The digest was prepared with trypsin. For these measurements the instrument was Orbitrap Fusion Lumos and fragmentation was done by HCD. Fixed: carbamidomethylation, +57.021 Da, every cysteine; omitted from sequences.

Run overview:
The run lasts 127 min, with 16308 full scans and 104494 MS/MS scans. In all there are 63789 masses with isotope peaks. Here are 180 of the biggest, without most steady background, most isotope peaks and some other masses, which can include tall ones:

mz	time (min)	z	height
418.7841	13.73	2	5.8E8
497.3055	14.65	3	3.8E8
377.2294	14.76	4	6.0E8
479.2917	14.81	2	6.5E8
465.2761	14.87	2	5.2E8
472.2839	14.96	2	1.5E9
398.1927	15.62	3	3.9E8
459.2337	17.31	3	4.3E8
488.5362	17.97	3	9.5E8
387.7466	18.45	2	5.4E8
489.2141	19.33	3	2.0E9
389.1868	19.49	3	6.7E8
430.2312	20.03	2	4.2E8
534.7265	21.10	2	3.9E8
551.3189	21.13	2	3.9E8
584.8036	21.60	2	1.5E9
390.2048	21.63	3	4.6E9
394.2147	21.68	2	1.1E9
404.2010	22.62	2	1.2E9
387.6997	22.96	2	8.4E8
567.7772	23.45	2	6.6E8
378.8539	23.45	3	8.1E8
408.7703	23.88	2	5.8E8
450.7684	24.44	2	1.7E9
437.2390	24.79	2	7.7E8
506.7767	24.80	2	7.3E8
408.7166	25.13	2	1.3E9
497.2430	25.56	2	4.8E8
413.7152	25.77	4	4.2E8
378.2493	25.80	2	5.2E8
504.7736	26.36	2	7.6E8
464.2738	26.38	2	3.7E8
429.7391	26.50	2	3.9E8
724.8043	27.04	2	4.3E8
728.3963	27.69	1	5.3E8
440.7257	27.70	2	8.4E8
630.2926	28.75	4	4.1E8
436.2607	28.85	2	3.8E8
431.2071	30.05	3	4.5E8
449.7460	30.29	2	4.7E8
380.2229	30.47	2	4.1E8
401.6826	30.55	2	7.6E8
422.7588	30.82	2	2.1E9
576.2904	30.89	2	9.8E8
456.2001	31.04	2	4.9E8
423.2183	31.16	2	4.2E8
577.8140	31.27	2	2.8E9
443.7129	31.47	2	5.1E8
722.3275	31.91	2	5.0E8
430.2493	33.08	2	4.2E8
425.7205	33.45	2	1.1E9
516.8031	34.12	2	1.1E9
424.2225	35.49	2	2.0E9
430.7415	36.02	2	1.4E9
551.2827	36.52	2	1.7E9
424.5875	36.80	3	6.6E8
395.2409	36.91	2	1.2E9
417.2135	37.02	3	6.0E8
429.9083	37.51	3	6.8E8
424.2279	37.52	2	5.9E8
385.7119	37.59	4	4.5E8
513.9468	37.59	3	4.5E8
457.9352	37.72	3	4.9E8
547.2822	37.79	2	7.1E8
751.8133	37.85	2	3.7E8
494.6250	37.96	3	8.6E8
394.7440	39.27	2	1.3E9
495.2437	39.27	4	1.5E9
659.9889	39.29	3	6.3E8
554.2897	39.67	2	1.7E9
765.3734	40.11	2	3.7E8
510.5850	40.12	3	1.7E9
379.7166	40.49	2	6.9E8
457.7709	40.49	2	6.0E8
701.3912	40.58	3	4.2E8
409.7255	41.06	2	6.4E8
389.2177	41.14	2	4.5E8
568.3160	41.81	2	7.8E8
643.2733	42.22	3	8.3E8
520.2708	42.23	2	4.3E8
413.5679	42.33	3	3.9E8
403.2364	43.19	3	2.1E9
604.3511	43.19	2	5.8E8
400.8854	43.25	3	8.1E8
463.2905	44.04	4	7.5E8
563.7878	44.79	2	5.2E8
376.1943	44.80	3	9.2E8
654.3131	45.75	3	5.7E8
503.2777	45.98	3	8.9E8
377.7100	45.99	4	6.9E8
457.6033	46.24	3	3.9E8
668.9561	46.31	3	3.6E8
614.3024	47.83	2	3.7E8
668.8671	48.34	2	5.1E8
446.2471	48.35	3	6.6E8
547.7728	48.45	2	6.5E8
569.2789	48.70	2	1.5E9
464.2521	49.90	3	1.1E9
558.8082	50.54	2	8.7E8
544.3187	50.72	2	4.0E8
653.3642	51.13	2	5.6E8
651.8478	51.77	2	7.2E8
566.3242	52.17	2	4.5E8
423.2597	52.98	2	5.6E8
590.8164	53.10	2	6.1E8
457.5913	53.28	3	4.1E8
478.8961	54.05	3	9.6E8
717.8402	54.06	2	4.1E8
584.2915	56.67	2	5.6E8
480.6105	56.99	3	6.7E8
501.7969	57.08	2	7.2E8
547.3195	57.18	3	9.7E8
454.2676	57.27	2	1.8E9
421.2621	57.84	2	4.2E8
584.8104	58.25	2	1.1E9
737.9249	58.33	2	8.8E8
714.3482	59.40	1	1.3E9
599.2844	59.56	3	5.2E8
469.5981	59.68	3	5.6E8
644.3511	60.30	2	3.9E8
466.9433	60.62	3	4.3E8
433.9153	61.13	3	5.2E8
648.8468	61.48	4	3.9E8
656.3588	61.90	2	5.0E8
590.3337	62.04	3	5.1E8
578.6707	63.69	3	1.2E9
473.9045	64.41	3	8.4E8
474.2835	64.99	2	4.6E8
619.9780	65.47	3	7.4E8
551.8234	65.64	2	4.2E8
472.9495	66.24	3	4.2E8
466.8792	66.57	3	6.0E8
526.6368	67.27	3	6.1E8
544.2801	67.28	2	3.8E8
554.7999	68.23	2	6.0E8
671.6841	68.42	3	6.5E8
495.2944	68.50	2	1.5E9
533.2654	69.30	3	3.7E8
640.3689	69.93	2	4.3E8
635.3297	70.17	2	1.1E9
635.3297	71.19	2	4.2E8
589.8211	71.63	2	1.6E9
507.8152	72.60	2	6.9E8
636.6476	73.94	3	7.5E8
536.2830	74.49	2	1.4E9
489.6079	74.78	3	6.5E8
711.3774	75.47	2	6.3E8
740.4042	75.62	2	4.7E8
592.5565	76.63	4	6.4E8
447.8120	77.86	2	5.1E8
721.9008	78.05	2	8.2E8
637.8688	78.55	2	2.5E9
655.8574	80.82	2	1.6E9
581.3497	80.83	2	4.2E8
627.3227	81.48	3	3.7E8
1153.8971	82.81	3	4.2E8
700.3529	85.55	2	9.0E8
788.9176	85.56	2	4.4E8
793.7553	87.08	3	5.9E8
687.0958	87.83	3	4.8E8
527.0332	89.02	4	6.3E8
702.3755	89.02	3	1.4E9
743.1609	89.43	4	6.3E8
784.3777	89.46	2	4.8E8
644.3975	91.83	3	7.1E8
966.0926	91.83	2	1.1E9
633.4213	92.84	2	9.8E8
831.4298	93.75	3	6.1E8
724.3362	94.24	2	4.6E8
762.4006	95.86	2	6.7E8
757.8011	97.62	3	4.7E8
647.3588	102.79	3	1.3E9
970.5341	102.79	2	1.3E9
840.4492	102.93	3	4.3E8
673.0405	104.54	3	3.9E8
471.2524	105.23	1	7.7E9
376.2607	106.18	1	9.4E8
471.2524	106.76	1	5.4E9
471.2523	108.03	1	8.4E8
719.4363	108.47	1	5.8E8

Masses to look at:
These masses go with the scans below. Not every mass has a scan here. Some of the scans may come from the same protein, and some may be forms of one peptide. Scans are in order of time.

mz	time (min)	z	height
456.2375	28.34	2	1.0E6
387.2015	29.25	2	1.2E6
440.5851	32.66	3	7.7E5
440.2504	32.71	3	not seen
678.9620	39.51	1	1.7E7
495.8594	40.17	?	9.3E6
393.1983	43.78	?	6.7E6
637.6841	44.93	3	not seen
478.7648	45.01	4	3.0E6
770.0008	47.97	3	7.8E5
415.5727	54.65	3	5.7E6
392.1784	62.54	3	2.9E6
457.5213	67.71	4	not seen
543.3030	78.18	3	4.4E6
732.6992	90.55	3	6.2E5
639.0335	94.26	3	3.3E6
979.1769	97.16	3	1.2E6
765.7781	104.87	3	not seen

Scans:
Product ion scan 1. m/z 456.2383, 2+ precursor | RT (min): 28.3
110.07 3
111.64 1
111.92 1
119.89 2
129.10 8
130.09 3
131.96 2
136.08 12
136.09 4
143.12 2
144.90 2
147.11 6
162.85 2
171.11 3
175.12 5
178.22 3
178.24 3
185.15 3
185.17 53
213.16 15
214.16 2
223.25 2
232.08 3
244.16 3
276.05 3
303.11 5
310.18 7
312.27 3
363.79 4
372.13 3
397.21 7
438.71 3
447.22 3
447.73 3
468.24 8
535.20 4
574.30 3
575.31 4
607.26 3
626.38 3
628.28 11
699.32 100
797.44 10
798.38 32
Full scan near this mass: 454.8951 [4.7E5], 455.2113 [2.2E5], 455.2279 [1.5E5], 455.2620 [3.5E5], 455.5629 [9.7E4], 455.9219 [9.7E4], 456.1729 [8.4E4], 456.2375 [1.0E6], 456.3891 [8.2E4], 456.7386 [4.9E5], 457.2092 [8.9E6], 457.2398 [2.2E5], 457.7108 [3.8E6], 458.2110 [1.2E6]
Peak assignments:
- y1 +K, 147.11
- y2 +Y, 310.18
- y3 +S, 397.21
- y4 +A, 468.24
- y5 +C, 628.28
- y6 +A, 699.32
- y7 +V, 798.38
- b2 +IV, 213.16
- y1-H2O, 129.10
- y1-NH3, 130.09
- a2, 185.17
- parent-NH3++, 447.73
- int(VA-CO), 143.12
- int(VA), 171.11
- int(AC), 232.08
- int(ACA), 303.11
- immonium Y, 136.08
Potential peptides:
* IVACASYK	99%

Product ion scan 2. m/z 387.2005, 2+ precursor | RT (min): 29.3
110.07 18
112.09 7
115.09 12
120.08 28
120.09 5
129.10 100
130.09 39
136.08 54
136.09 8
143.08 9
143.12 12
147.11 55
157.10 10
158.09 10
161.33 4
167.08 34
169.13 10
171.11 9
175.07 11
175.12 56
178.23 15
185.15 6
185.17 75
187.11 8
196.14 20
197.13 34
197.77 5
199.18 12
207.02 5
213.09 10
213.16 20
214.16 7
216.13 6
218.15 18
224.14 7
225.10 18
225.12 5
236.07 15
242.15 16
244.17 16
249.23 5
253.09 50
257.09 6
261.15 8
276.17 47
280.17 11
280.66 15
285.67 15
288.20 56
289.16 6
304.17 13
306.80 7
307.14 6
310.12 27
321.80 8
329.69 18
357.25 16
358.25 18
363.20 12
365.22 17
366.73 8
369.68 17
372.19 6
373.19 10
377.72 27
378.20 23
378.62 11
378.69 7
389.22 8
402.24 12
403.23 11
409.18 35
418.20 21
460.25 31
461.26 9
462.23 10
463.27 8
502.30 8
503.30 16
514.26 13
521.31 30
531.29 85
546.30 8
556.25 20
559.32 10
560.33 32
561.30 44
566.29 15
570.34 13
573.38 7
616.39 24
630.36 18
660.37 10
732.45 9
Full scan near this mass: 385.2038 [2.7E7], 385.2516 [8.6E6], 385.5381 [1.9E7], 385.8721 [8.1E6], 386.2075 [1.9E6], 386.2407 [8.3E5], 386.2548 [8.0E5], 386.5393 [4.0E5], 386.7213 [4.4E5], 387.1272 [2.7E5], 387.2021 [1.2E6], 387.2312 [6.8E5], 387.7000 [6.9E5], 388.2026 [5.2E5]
Peak assignments:
- y1 +K, 147.11
- y2 +A, 218.15
- y3 +F, 365.22
- y5 +GV, 521.31
- y5++, 261.15
- y6++ +H, 329.69
- b2 +DH, 253.09
- b3 +G, 310.12
- b4 +V, 409.18
- b5 +F, 556.25
- y1-H2O, 129.10
- y1-NH3, 130.09
- a2, 225.10
- parent-NH3++, 378.69
- int(GVF), 304.17
- immonium H, 110.07
- immonium F, 120.08
Potential peptides:
* DHGVFAK	99%

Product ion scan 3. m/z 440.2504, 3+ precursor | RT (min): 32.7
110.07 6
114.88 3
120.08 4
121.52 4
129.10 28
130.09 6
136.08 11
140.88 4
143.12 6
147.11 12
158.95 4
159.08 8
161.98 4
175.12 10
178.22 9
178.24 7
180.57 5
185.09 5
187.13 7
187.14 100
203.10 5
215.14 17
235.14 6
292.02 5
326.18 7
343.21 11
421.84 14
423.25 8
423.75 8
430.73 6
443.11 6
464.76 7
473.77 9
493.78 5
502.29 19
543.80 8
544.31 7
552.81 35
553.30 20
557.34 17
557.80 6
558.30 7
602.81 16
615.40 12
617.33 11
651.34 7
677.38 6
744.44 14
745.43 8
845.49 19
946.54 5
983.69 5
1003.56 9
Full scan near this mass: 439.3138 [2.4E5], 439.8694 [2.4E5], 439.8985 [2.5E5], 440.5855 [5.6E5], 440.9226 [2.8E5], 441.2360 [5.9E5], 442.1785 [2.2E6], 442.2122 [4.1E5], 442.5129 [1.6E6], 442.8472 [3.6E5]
Peak assignments:
- y1 +K, 147.11
- y5, 615.40
- y6 +E, 744.44
- y7 +T, 845.49
- y7++, 423.25
- y8 +T, 946.54
- y8++, 473.77
- y9 +G, 1003.56
- y9++, 502.29
- y10++ +T, 552.81
- b2 +TL, 215.14
- y1-H2O, 129.10
- y1-NH3, 130.09
- y8-H2O++, 464.76
- y9-NH3++, 493.78
- y10-H2O++, 543.80
- a2, 187.14
- int(TG), 159.08
- int(TT-H2O), 185.09
- int(TT), 203.10
- y7++ isotope, 423.75
Potential peptides:
* TLTGTTEVRVNK	99%

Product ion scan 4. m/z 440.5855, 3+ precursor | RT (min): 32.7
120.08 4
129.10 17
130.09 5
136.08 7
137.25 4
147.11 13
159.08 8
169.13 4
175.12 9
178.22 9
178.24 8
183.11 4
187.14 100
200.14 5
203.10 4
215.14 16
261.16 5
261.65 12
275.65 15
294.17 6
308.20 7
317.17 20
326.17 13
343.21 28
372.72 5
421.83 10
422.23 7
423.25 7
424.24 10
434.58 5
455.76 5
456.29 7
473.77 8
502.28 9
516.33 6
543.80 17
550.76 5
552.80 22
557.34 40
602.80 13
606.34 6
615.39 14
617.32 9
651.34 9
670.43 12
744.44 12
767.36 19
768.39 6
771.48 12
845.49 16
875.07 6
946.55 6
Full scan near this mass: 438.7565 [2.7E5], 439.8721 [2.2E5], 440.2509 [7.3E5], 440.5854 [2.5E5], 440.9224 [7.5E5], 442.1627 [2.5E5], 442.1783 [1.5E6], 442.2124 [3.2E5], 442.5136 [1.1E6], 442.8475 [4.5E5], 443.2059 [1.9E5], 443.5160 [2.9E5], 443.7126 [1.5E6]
Peak assignments:
- y1 +K, 147.11
- y2 +N, 261.16
- y4 +RV, 516.33
- y5 +V, 615.39
- y5++, 308.20
- y6 +E, 744.44
- y6++, 372.72
- y7 +T, 845.49
- y7++, 423.25
- y8 +T, 946.55
- y8++, 473.77
- y9++ +G, 502.28
- y10++ +T, 552.80
- b2 +TL, 215.14
- y1-H2O, 129.10
- y1-NH3, 130.09
- y10-H2O++, 543.80
- a2, 187.14
- parent-NH3+++, 434.58
- int(TG), 159.08
- int(TT), 203.10
Potential peptides:
* TLTGTTEVRVNK isolated at M+1	99%

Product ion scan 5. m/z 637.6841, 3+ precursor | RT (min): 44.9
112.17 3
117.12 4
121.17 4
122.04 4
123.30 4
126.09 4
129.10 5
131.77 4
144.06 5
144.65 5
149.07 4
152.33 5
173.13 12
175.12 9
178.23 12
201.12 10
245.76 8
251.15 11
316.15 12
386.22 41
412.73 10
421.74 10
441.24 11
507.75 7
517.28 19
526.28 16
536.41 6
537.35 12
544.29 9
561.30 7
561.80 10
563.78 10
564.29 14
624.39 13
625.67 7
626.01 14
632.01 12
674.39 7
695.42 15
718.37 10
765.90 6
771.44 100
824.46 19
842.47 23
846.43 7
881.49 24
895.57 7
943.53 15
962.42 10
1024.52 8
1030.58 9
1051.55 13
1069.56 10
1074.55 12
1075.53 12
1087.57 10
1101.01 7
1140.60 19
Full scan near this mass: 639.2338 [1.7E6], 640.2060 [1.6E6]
Peak assignments:
- y1 +R, 175.12
- y4 +EKE, 561.30
- y5 +L, 674.39
- y6 +P, 771.44
- y6++, 386.22
- y7 +A, 842.47
- y7++, 421.74
- y8 +T, 943.53
- y10 +GS, 1087.57
- y10++, 544.29
- b5, 537.35
- b6 +S, 624.39
- b7 +A, 695.42
- b8 +E, 824.46
- b8++, 412.73
- b9 +G, 881.49
- b9++, 441.24
- b11 +ST, 1069.56
- b12 +A, 1140.60
- b11-H2O, 1051.55
- b11-H2O++, 526.28
- b12-H2O++, 561.80
- parent-NH3+++, 632.01
- int(IS-CO), 173.13
- int(IS), 201.12
Potential peptides:
* RLGPISAEGSTAPLEKER	99%

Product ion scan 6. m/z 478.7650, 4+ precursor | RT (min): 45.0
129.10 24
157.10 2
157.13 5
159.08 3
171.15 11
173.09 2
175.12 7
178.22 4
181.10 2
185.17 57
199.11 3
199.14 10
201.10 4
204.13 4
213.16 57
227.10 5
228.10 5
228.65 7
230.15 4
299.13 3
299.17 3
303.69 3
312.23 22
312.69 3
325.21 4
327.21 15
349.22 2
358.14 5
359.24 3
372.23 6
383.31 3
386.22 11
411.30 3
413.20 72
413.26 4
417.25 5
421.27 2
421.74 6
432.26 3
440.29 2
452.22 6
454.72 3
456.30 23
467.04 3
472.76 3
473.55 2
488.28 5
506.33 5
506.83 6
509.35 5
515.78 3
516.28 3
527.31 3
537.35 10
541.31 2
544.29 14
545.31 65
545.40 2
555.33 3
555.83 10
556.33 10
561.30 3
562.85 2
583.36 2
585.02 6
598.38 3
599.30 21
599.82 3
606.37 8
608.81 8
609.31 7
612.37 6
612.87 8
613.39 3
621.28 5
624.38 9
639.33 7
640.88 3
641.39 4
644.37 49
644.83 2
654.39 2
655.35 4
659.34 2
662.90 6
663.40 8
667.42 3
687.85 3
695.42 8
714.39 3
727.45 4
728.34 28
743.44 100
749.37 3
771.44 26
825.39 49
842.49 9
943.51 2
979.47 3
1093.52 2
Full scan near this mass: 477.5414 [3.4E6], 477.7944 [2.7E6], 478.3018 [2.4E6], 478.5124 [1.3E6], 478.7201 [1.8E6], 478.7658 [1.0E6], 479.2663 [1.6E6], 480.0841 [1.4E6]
Peak assignments:
- y1 +R, 175.12
- y3 +KE, 432.26
- y4 +E, 561.30
- y6 +PL, 771.44
- y6++, 386.22
- y7++ +A, 421.74
- y8 +T, 943.51
- y9++ +S, 515.78
- y10++ +G, 544.29
- y11++ +E, 608.81
- y13++ +SA, 687.85
- b3 +RLG, 327.21
- b5 +PI, 537.35
- b6 +S, 624.38
- b6++, 312.69
- b7 +A, 695.42
- y11-H2O++, 599.82
- b6-H2O, 606.37
- b6-H2O++, 303.69
- a5, 509.35
- a7, 667.42
- y9++ isotope, 516.28
Potential peptides:
* RLGPISAEGSTAPLEKER isolated at M+1	90%

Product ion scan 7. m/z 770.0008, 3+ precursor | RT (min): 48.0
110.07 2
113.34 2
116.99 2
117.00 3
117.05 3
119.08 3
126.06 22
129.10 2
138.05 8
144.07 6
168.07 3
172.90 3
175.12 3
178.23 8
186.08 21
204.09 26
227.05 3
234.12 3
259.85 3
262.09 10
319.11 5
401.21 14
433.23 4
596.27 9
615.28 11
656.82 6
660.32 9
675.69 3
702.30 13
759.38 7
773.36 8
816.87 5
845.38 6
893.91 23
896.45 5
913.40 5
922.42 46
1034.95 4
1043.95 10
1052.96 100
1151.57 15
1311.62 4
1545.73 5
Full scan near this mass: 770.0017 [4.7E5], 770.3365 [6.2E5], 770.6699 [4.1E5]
Peak assignments:
- y1 +R, 175.12
- y3 +PE, 401.21
- y5 +CV, 660.32
- y6 +V, 759.38
- y7 +H, 896.45
- y10 +PGT, 1151.57
- y13++ +FSC, 773.36
- y14++ +S, 816.87
- y15++ +G, 845.38
- y16++ +P, 893.91
- y16+++, 596.27
- y17++ +G, 922.42
- y17+++, 615.28
- b2 +TC, 262.09
- b3 +G, 319.11
- y17-H2O++, 913.40
- HexNAc fragment oxonium, 138.05
- HexNAc fragment oxonium, 144.07
- HexNAc-2H2O oxonium, 168.07
- HexNAc-H2O oxonium, 186.08
- HexNAc oxonium, 204.09
- Y0+++, 702.30
- Y0++, 1052.96
- immonium H, 110.07
Potential peptides:
* TCGPGSFSCPGTHVCVPER with O-linked sugar of composition HexNAc1 (+203.079 Da) (unlocalised)	90%

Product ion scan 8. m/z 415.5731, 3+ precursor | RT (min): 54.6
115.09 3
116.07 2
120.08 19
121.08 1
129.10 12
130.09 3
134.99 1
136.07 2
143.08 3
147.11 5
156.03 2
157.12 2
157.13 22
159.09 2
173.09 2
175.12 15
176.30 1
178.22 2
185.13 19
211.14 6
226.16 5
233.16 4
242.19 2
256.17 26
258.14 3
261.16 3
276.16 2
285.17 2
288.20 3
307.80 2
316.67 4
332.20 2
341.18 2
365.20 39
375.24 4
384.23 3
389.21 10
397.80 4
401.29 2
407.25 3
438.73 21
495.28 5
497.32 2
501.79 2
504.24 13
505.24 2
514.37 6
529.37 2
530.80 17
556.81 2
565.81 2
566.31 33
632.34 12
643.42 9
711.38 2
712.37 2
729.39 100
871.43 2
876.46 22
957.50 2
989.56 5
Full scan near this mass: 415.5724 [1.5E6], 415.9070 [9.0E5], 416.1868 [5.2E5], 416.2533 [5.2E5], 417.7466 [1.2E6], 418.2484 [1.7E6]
Peak assignments:
- y1 +R, 175.12
- y3 +VD, 389.21
- y4 +D, 504.24
- y5 +K, 632.34
- y5++, 316.67
- y6 +P, 729.39
- y6++, 365.20
- y7 +F, 876.46
- y7++, 438.73
- y8++ +L, 495.28
- y9++ +A, 530.80
- y10++ +A, 566.31
- b2 +IA, 185.13
- b3 +A, 256.17
- y6-H2O, 711.38
- y6-NH3, 712.37
- a2, 157.13
- int(AA-CO), 115.09
- int(AA), 143.08
- int(PK), 226.16
- int(LF-CO), 233.16
- int(LF), 261.16
- int(ALF), 332.20
- int(PKD), 341.18
- immonium F, 120.08
- immonium F isotope, 121.08
Potential peptides:
* IAALFPKDVDR	99%

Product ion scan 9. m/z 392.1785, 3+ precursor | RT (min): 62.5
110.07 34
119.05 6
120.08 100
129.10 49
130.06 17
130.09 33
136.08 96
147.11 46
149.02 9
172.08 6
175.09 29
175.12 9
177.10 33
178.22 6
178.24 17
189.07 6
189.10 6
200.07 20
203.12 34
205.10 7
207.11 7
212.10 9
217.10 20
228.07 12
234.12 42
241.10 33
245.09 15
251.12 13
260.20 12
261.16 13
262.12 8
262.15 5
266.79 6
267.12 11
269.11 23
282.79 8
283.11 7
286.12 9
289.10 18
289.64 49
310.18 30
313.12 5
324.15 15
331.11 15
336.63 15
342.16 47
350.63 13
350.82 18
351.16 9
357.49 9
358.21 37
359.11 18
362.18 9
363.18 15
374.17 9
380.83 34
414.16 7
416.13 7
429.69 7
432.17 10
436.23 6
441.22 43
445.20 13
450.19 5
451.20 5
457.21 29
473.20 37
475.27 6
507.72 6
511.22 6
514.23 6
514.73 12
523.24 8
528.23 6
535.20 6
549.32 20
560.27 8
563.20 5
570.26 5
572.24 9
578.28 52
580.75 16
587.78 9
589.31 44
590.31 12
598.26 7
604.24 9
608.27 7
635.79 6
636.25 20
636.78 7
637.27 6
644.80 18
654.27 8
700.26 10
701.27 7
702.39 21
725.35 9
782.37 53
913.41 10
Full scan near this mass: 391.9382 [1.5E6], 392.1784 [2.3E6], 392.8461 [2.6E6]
Peak assignments:
- y1 +K, 147.11
- y2 +Y, 310.18
- y3 +M, 441.22
- y4 +H, 578.28
- y4++, 289.64
- y5 +F, 725.35
- y5++, 363.18
- y6 +G, 782.37
- y7 +M, 913.41
- y7++, 457.21
- b2 +NF, 262.12
- y1-H2O, 129.10
- y1-NH3, 130.09
- y4-H2O, 560.27
- b2-NH3, 245.09
- b4-H2O, 432.17
- a2, 234.12
- int(GFH), 342.16
- int(MGFH), 473.20
- immonium H, 110.07
- immonium F, 120.08
- immonium Y, 136.08
Potential peptides:
* NFMGFHMYK	99%

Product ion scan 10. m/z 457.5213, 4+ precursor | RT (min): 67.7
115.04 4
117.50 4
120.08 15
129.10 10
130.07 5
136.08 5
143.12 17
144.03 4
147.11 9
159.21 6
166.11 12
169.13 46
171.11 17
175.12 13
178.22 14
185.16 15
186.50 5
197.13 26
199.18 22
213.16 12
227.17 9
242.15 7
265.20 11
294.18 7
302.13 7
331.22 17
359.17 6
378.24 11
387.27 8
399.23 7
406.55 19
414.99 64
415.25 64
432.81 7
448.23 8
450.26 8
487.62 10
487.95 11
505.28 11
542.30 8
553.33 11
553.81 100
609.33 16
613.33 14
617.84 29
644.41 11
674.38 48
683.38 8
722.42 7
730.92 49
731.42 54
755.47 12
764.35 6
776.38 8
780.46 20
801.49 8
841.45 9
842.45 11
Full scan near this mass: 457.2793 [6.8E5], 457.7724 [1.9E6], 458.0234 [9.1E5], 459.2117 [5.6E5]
Peak assignments:
- y1 +R, 175.12
- y2 +R, 331.22
- y2++, 166.11
- y8++, 505.28
- y9++ +P, 553.81
- y10++ +Q, 617.84
- y11++ +L, 674.38
- y12++ +L, 730.92
- y12+++, 487.62
- y13++ +V, 780.46
- y14++++ +P, 414.99
- b2 +VA, 171.11
- y10-NH3++, 609.33
- y12-NH3++, 722.42
- b8-NH3, 801.49
- a2, 143.12
- int(PV-CO), 169.13
- int(VL-CO), 185.16
- int(PV), 197.13
- int(LL-CO), 199.18
- int(VL), 213.16
- int(LL), 227.17
- int(LQ), 242.15
- y14++++ isotope, 415.25
- y12+++ isotope, 487.95
- y12++ isotope, 731.42
Potential peptides:
* VAPVLLQPHLEALDRR	75%

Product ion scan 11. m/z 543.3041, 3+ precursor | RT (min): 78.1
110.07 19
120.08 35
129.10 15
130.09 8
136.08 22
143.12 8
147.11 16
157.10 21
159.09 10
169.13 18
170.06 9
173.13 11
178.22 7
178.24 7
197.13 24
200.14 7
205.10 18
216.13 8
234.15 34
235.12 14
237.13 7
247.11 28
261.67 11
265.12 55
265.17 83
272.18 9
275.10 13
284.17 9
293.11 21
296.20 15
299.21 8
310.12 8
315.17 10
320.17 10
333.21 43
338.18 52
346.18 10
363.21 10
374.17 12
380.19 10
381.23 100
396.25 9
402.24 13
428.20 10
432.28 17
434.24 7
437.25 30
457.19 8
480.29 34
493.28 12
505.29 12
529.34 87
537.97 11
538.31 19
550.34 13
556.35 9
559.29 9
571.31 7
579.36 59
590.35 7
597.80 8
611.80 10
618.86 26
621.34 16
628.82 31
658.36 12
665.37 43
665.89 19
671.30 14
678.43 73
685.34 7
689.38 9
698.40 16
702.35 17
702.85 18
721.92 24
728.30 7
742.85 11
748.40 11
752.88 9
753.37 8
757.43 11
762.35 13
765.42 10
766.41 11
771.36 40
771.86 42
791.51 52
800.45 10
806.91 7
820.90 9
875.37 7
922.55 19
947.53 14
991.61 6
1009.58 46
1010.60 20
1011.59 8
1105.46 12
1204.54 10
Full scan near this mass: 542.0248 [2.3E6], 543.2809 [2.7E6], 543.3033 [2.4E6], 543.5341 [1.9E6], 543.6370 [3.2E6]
Peak assignments:
- y1 +K, 147.11
- y2 +H, 284.17
- y3 +P, 381.23
- y4 +V, 480.29
- y5 +V, 579.36
- y6 +V, 678.43
- y7 +L, 791.51
- y8 +M, 922.55
- y9 +S, 1009.58
- y9++, 505.29
- y11++ +GI, 590.35
- y12++ +G, 618.86
- b2 +EY, 293.11
- y1-H2O, 129.10
- y1-NH3, 130.09
- y3-H2O, 363.21
- b2-H2O, 275.10
- b3-H2O, 374.17
- a2, 265.12
- int(VVP), 296.20
- int(GGIS), 315.17
- immonium H, 110.07
- immonium Y, 136.08
Potential peptides:
* EYVGGISMLVVVPHK	99%

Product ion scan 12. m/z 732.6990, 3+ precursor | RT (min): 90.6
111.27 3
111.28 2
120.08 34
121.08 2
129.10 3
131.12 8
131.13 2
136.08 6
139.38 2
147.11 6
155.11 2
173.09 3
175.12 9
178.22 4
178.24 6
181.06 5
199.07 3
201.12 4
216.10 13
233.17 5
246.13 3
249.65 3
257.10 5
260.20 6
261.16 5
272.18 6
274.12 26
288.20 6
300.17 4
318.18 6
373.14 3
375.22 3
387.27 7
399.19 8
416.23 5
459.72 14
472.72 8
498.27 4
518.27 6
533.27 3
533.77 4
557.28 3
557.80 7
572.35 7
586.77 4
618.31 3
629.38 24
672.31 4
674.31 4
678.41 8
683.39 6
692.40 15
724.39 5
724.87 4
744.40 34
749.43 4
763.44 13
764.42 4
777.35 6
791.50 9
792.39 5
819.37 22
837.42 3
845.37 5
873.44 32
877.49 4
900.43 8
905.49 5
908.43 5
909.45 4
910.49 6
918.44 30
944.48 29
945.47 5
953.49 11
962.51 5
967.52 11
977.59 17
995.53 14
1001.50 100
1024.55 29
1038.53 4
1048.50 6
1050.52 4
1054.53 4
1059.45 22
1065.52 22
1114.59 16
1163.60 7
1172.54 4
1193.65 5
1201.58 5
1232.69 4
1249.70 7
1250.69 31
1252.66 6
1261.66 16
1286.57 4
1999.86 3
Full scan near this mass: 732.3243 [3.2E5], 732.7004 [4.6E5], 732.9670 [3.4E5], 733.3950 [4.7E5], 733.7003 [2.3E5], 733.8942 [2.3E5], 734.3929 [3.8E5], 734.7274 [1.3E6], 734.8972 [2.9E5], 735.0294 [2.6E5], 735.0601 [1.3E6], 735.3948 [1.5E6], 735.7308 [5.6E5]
Peak assignments:
- y1 +K, 147.11
- y2 +L, 260.20
- y3 +D, 375.22
- y6 +GLF, 692.40
- y7 +A, 763.44
- y8 +F, 910.49
- y9 +G, 967.52
- y10 +G, 1024.55
- y12 +DL, 1252.66
- b2 +AT, 173.09
- b4 +SR, 416.23
- b8, 845.37
- b9++ +V, 472.72
- b10 +D, 1059.45
- b11 +L, 1172.54
- b11++, 586.77
- b13 +GG, 1286.57
- y1-H2O, 129.10
- y12-NH3++, 618.31
- y14-H2O++, 724.87
- y20-NH3++, 1054.53
- int(GLF), 318.18
- immonium F, 120.08
- immonium F isotope, 121.08
Potential peptides:
* ATSRPGCDVDLGGFAGLFDLK	99%

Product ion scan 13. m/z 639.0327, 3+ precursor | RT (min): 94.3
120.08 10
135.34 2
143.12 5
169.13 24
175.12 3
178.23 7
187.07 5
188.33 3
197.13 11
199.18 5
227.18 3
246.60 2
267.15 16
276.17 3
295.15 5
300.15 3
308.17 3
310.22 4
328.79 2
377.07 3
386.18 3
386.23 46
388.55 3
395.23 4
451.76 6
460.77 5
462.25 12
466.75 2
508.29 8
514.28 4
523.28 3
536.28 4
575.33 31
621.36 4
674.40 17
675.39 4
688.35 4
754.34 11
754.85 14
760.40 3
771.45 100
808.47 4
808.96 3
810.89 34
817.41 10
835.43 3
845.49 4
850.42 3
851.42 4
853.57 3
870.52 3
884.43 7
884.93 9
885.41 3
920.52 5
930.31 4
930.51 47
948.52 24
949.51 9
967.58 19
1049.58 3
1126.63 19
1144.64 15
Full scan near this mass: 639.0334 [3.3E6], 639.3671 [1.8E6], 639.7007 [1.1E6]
Peak assignments:
- y1 +R, 175.12
- y2 +T, 276.17
- y3 +W, 462.25
- y4 +I, 575.33
- y5 +V, 674.40
- y6 +P, 771.45
- y6++, 386.23
- y7 +V, 870.52
- y8 +P, 967.58
- y14++, 808.47
- b2 +EG, 187.07
- b3 +I, 300.15
- b8, 835.43
- b9 +L, 948.52
- b10++ +P, 523.28
- b11 +V, 1144.64
- b4-H2O, 395.23
- b7-H2O, 760.40
- b8-H2O, 817.41
- b9-H2O, 930.51
- b10-H2O++, 514.28
- b11-H2O, 1126.63
- a9, 920.52
- int(PV-CO), 169.13
- int(PV), 197.13
- int(IL-CO), 199.18
- int(IL), 227.18
- int(LHG), 308.17
- int(LPV), 310.22
Potential peptides:
* EGILDLHGLPVPVIWTR	99%

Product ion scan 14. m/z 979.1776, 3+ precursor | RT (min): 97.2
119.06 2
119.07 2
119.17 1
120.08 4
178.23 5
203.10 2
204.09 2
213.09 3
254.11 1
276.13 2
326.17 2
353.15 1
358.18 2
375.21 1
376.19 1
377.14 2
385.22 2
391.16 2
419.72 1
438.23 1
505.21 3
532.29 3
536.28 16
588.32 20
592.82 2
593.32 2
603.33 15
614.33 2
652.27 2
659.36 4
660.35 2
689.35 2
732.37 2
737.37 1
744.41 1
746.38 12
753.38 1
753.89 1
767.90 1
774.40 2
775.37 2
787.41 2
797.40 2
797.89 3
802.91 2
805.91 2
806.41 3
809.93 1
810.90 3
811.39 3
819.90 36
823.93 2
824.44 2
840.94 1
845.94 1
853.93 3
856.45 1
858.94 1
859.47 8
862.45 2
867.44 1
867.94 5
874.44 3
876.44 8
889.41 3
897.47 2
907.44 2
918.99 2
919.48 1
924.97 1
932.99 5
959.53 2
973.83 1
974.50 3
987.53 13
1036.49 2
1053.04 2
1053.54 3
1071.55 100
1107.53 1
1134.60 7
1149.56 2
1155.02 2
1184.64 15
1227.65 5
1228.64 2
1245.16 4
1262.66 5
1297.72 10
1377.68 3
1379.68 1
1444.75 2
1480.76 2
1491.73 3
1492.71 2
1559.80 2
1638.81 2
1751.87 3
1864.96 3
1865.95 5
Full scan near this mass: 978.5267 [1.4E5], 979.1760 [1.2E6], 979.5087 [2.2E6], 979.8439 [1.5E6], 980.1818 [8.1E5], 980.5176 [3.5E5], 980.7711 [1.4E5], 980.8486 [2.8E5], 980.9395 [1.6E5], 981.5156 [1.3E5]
Peak assignments:
- y5, 588.32
- y6 +A, 659.36
- y8 +IS, 859.47
- y9 +D, 974.50
- y10 +P, 1071.55
- y10++, 536.28
- y11 +I, 1184.64
- y11++, 592.82
- y12 +L, 1297.72
- b3 +REV, 385.22
- b4 +F, 532.29
- b5 +A, 603.33
- b7 +PS, 787.41
- b8 +S, 874.44
- b9 +I, 987.53
- b10 +F, 1134.60
- b11 +Q, 1262.66
- b12 +D, 1377.68
- b12++, 689.35
- b13 +N, 1491.73
- b14 +F, 1638.81
- b14++, 819.90
- b15 +L, 1751.87
- b15++, 876.44
- b16 +I, 1864.96
- b16++, 932.99
- y10-H2O, 1053.54
- b13-H2O++, 737.37
- b14-H2O++, 810.90
- b14-NH3++, 811.39
- b15-H2O++, 867.44
- b15-NH3++, 867.94
- a9, 959.53
- int(PD), 213.09
- int(FQ), 276.13
- int(IPD), 326.17
- int(EVF-H2O), 358.18
- int(NFL), 375.21
- int(EVF), 376.19
- int(DNF), 377.14
- int(FQD), 391.16
- int(FQDN), 505.21
- immonium F, 120.08
- y11++ isotope, 593.32
- b16 isotope, 1865.95
Potential peptides:
* REVFAPSSIFQDNFLIPDISAPGTWK	99%

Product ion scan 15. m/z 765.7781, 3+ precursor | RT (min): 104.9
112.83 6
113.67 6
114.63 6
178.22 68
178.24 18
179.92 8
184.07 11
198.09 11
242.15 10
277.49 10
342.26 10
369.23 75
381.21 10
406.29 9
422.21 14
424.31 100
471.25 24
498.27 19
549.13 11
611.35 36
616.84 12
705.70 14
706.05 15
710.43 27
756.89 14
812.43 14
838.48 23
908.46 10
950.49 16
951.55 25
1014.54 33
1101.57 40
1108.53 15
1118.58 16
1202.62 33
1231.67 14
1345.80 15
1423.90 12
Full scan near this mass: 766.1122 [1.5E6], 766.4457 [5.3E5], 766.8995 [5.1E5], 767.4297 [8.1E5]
Peak assignments:
- y3 +PPR, 369.23
- y4 +E, 498.27
- y5 +L, 611.35
- y6 +V, 710.43
- y7 +Q, 838.48
- y8 +L, 951.55
- y12, 1345.80
- b3 +IAG, 242.15
- b9, 950.49
- b11 +PA, 1118.58
- b12 +L, 1231.67
Potential peptides:
* IAGSYFPTLPALLLQVLEPPR	99%

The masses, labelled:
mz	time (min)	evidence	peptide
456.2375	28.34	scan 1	IVACASYK
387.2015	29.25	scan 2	DHGVFAK
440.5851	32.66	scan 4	TLTGTTEVRVNK isolated at M+1
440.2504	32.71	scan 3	TLTGTTEVRVNK
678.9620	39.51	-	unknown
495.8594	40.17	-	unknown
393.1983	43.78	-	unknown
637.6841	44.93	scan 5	RLGPISAEGSTAPLEKER
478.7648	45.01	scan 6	RLGPISAEGSTAPLEKER isolated at M+1
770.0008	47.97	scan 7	TCGPGSFSCPGTHVCVPER with O-linked sugar of composition HexNAc1 (+203.079 Da) (unlocalised)
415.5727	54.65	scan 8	IAALFPKDVDR
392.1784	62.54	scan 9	NFMGFHMYK
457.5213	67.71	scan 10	VAPVLLQPHLEALDRR (uncertain)
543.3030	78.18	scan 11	EYVGGISMLVVVPHK
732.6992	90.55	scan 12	ATSRPGCDVDLGGFAGLFDLK
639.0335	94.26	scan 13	EGILDLHGLPVPVIWTR
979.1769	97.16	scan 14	REVFAPSSIFQDNFLIPDISAPGTWK
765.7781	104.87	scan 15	IAGSYFPTLPALLLQVLEPPR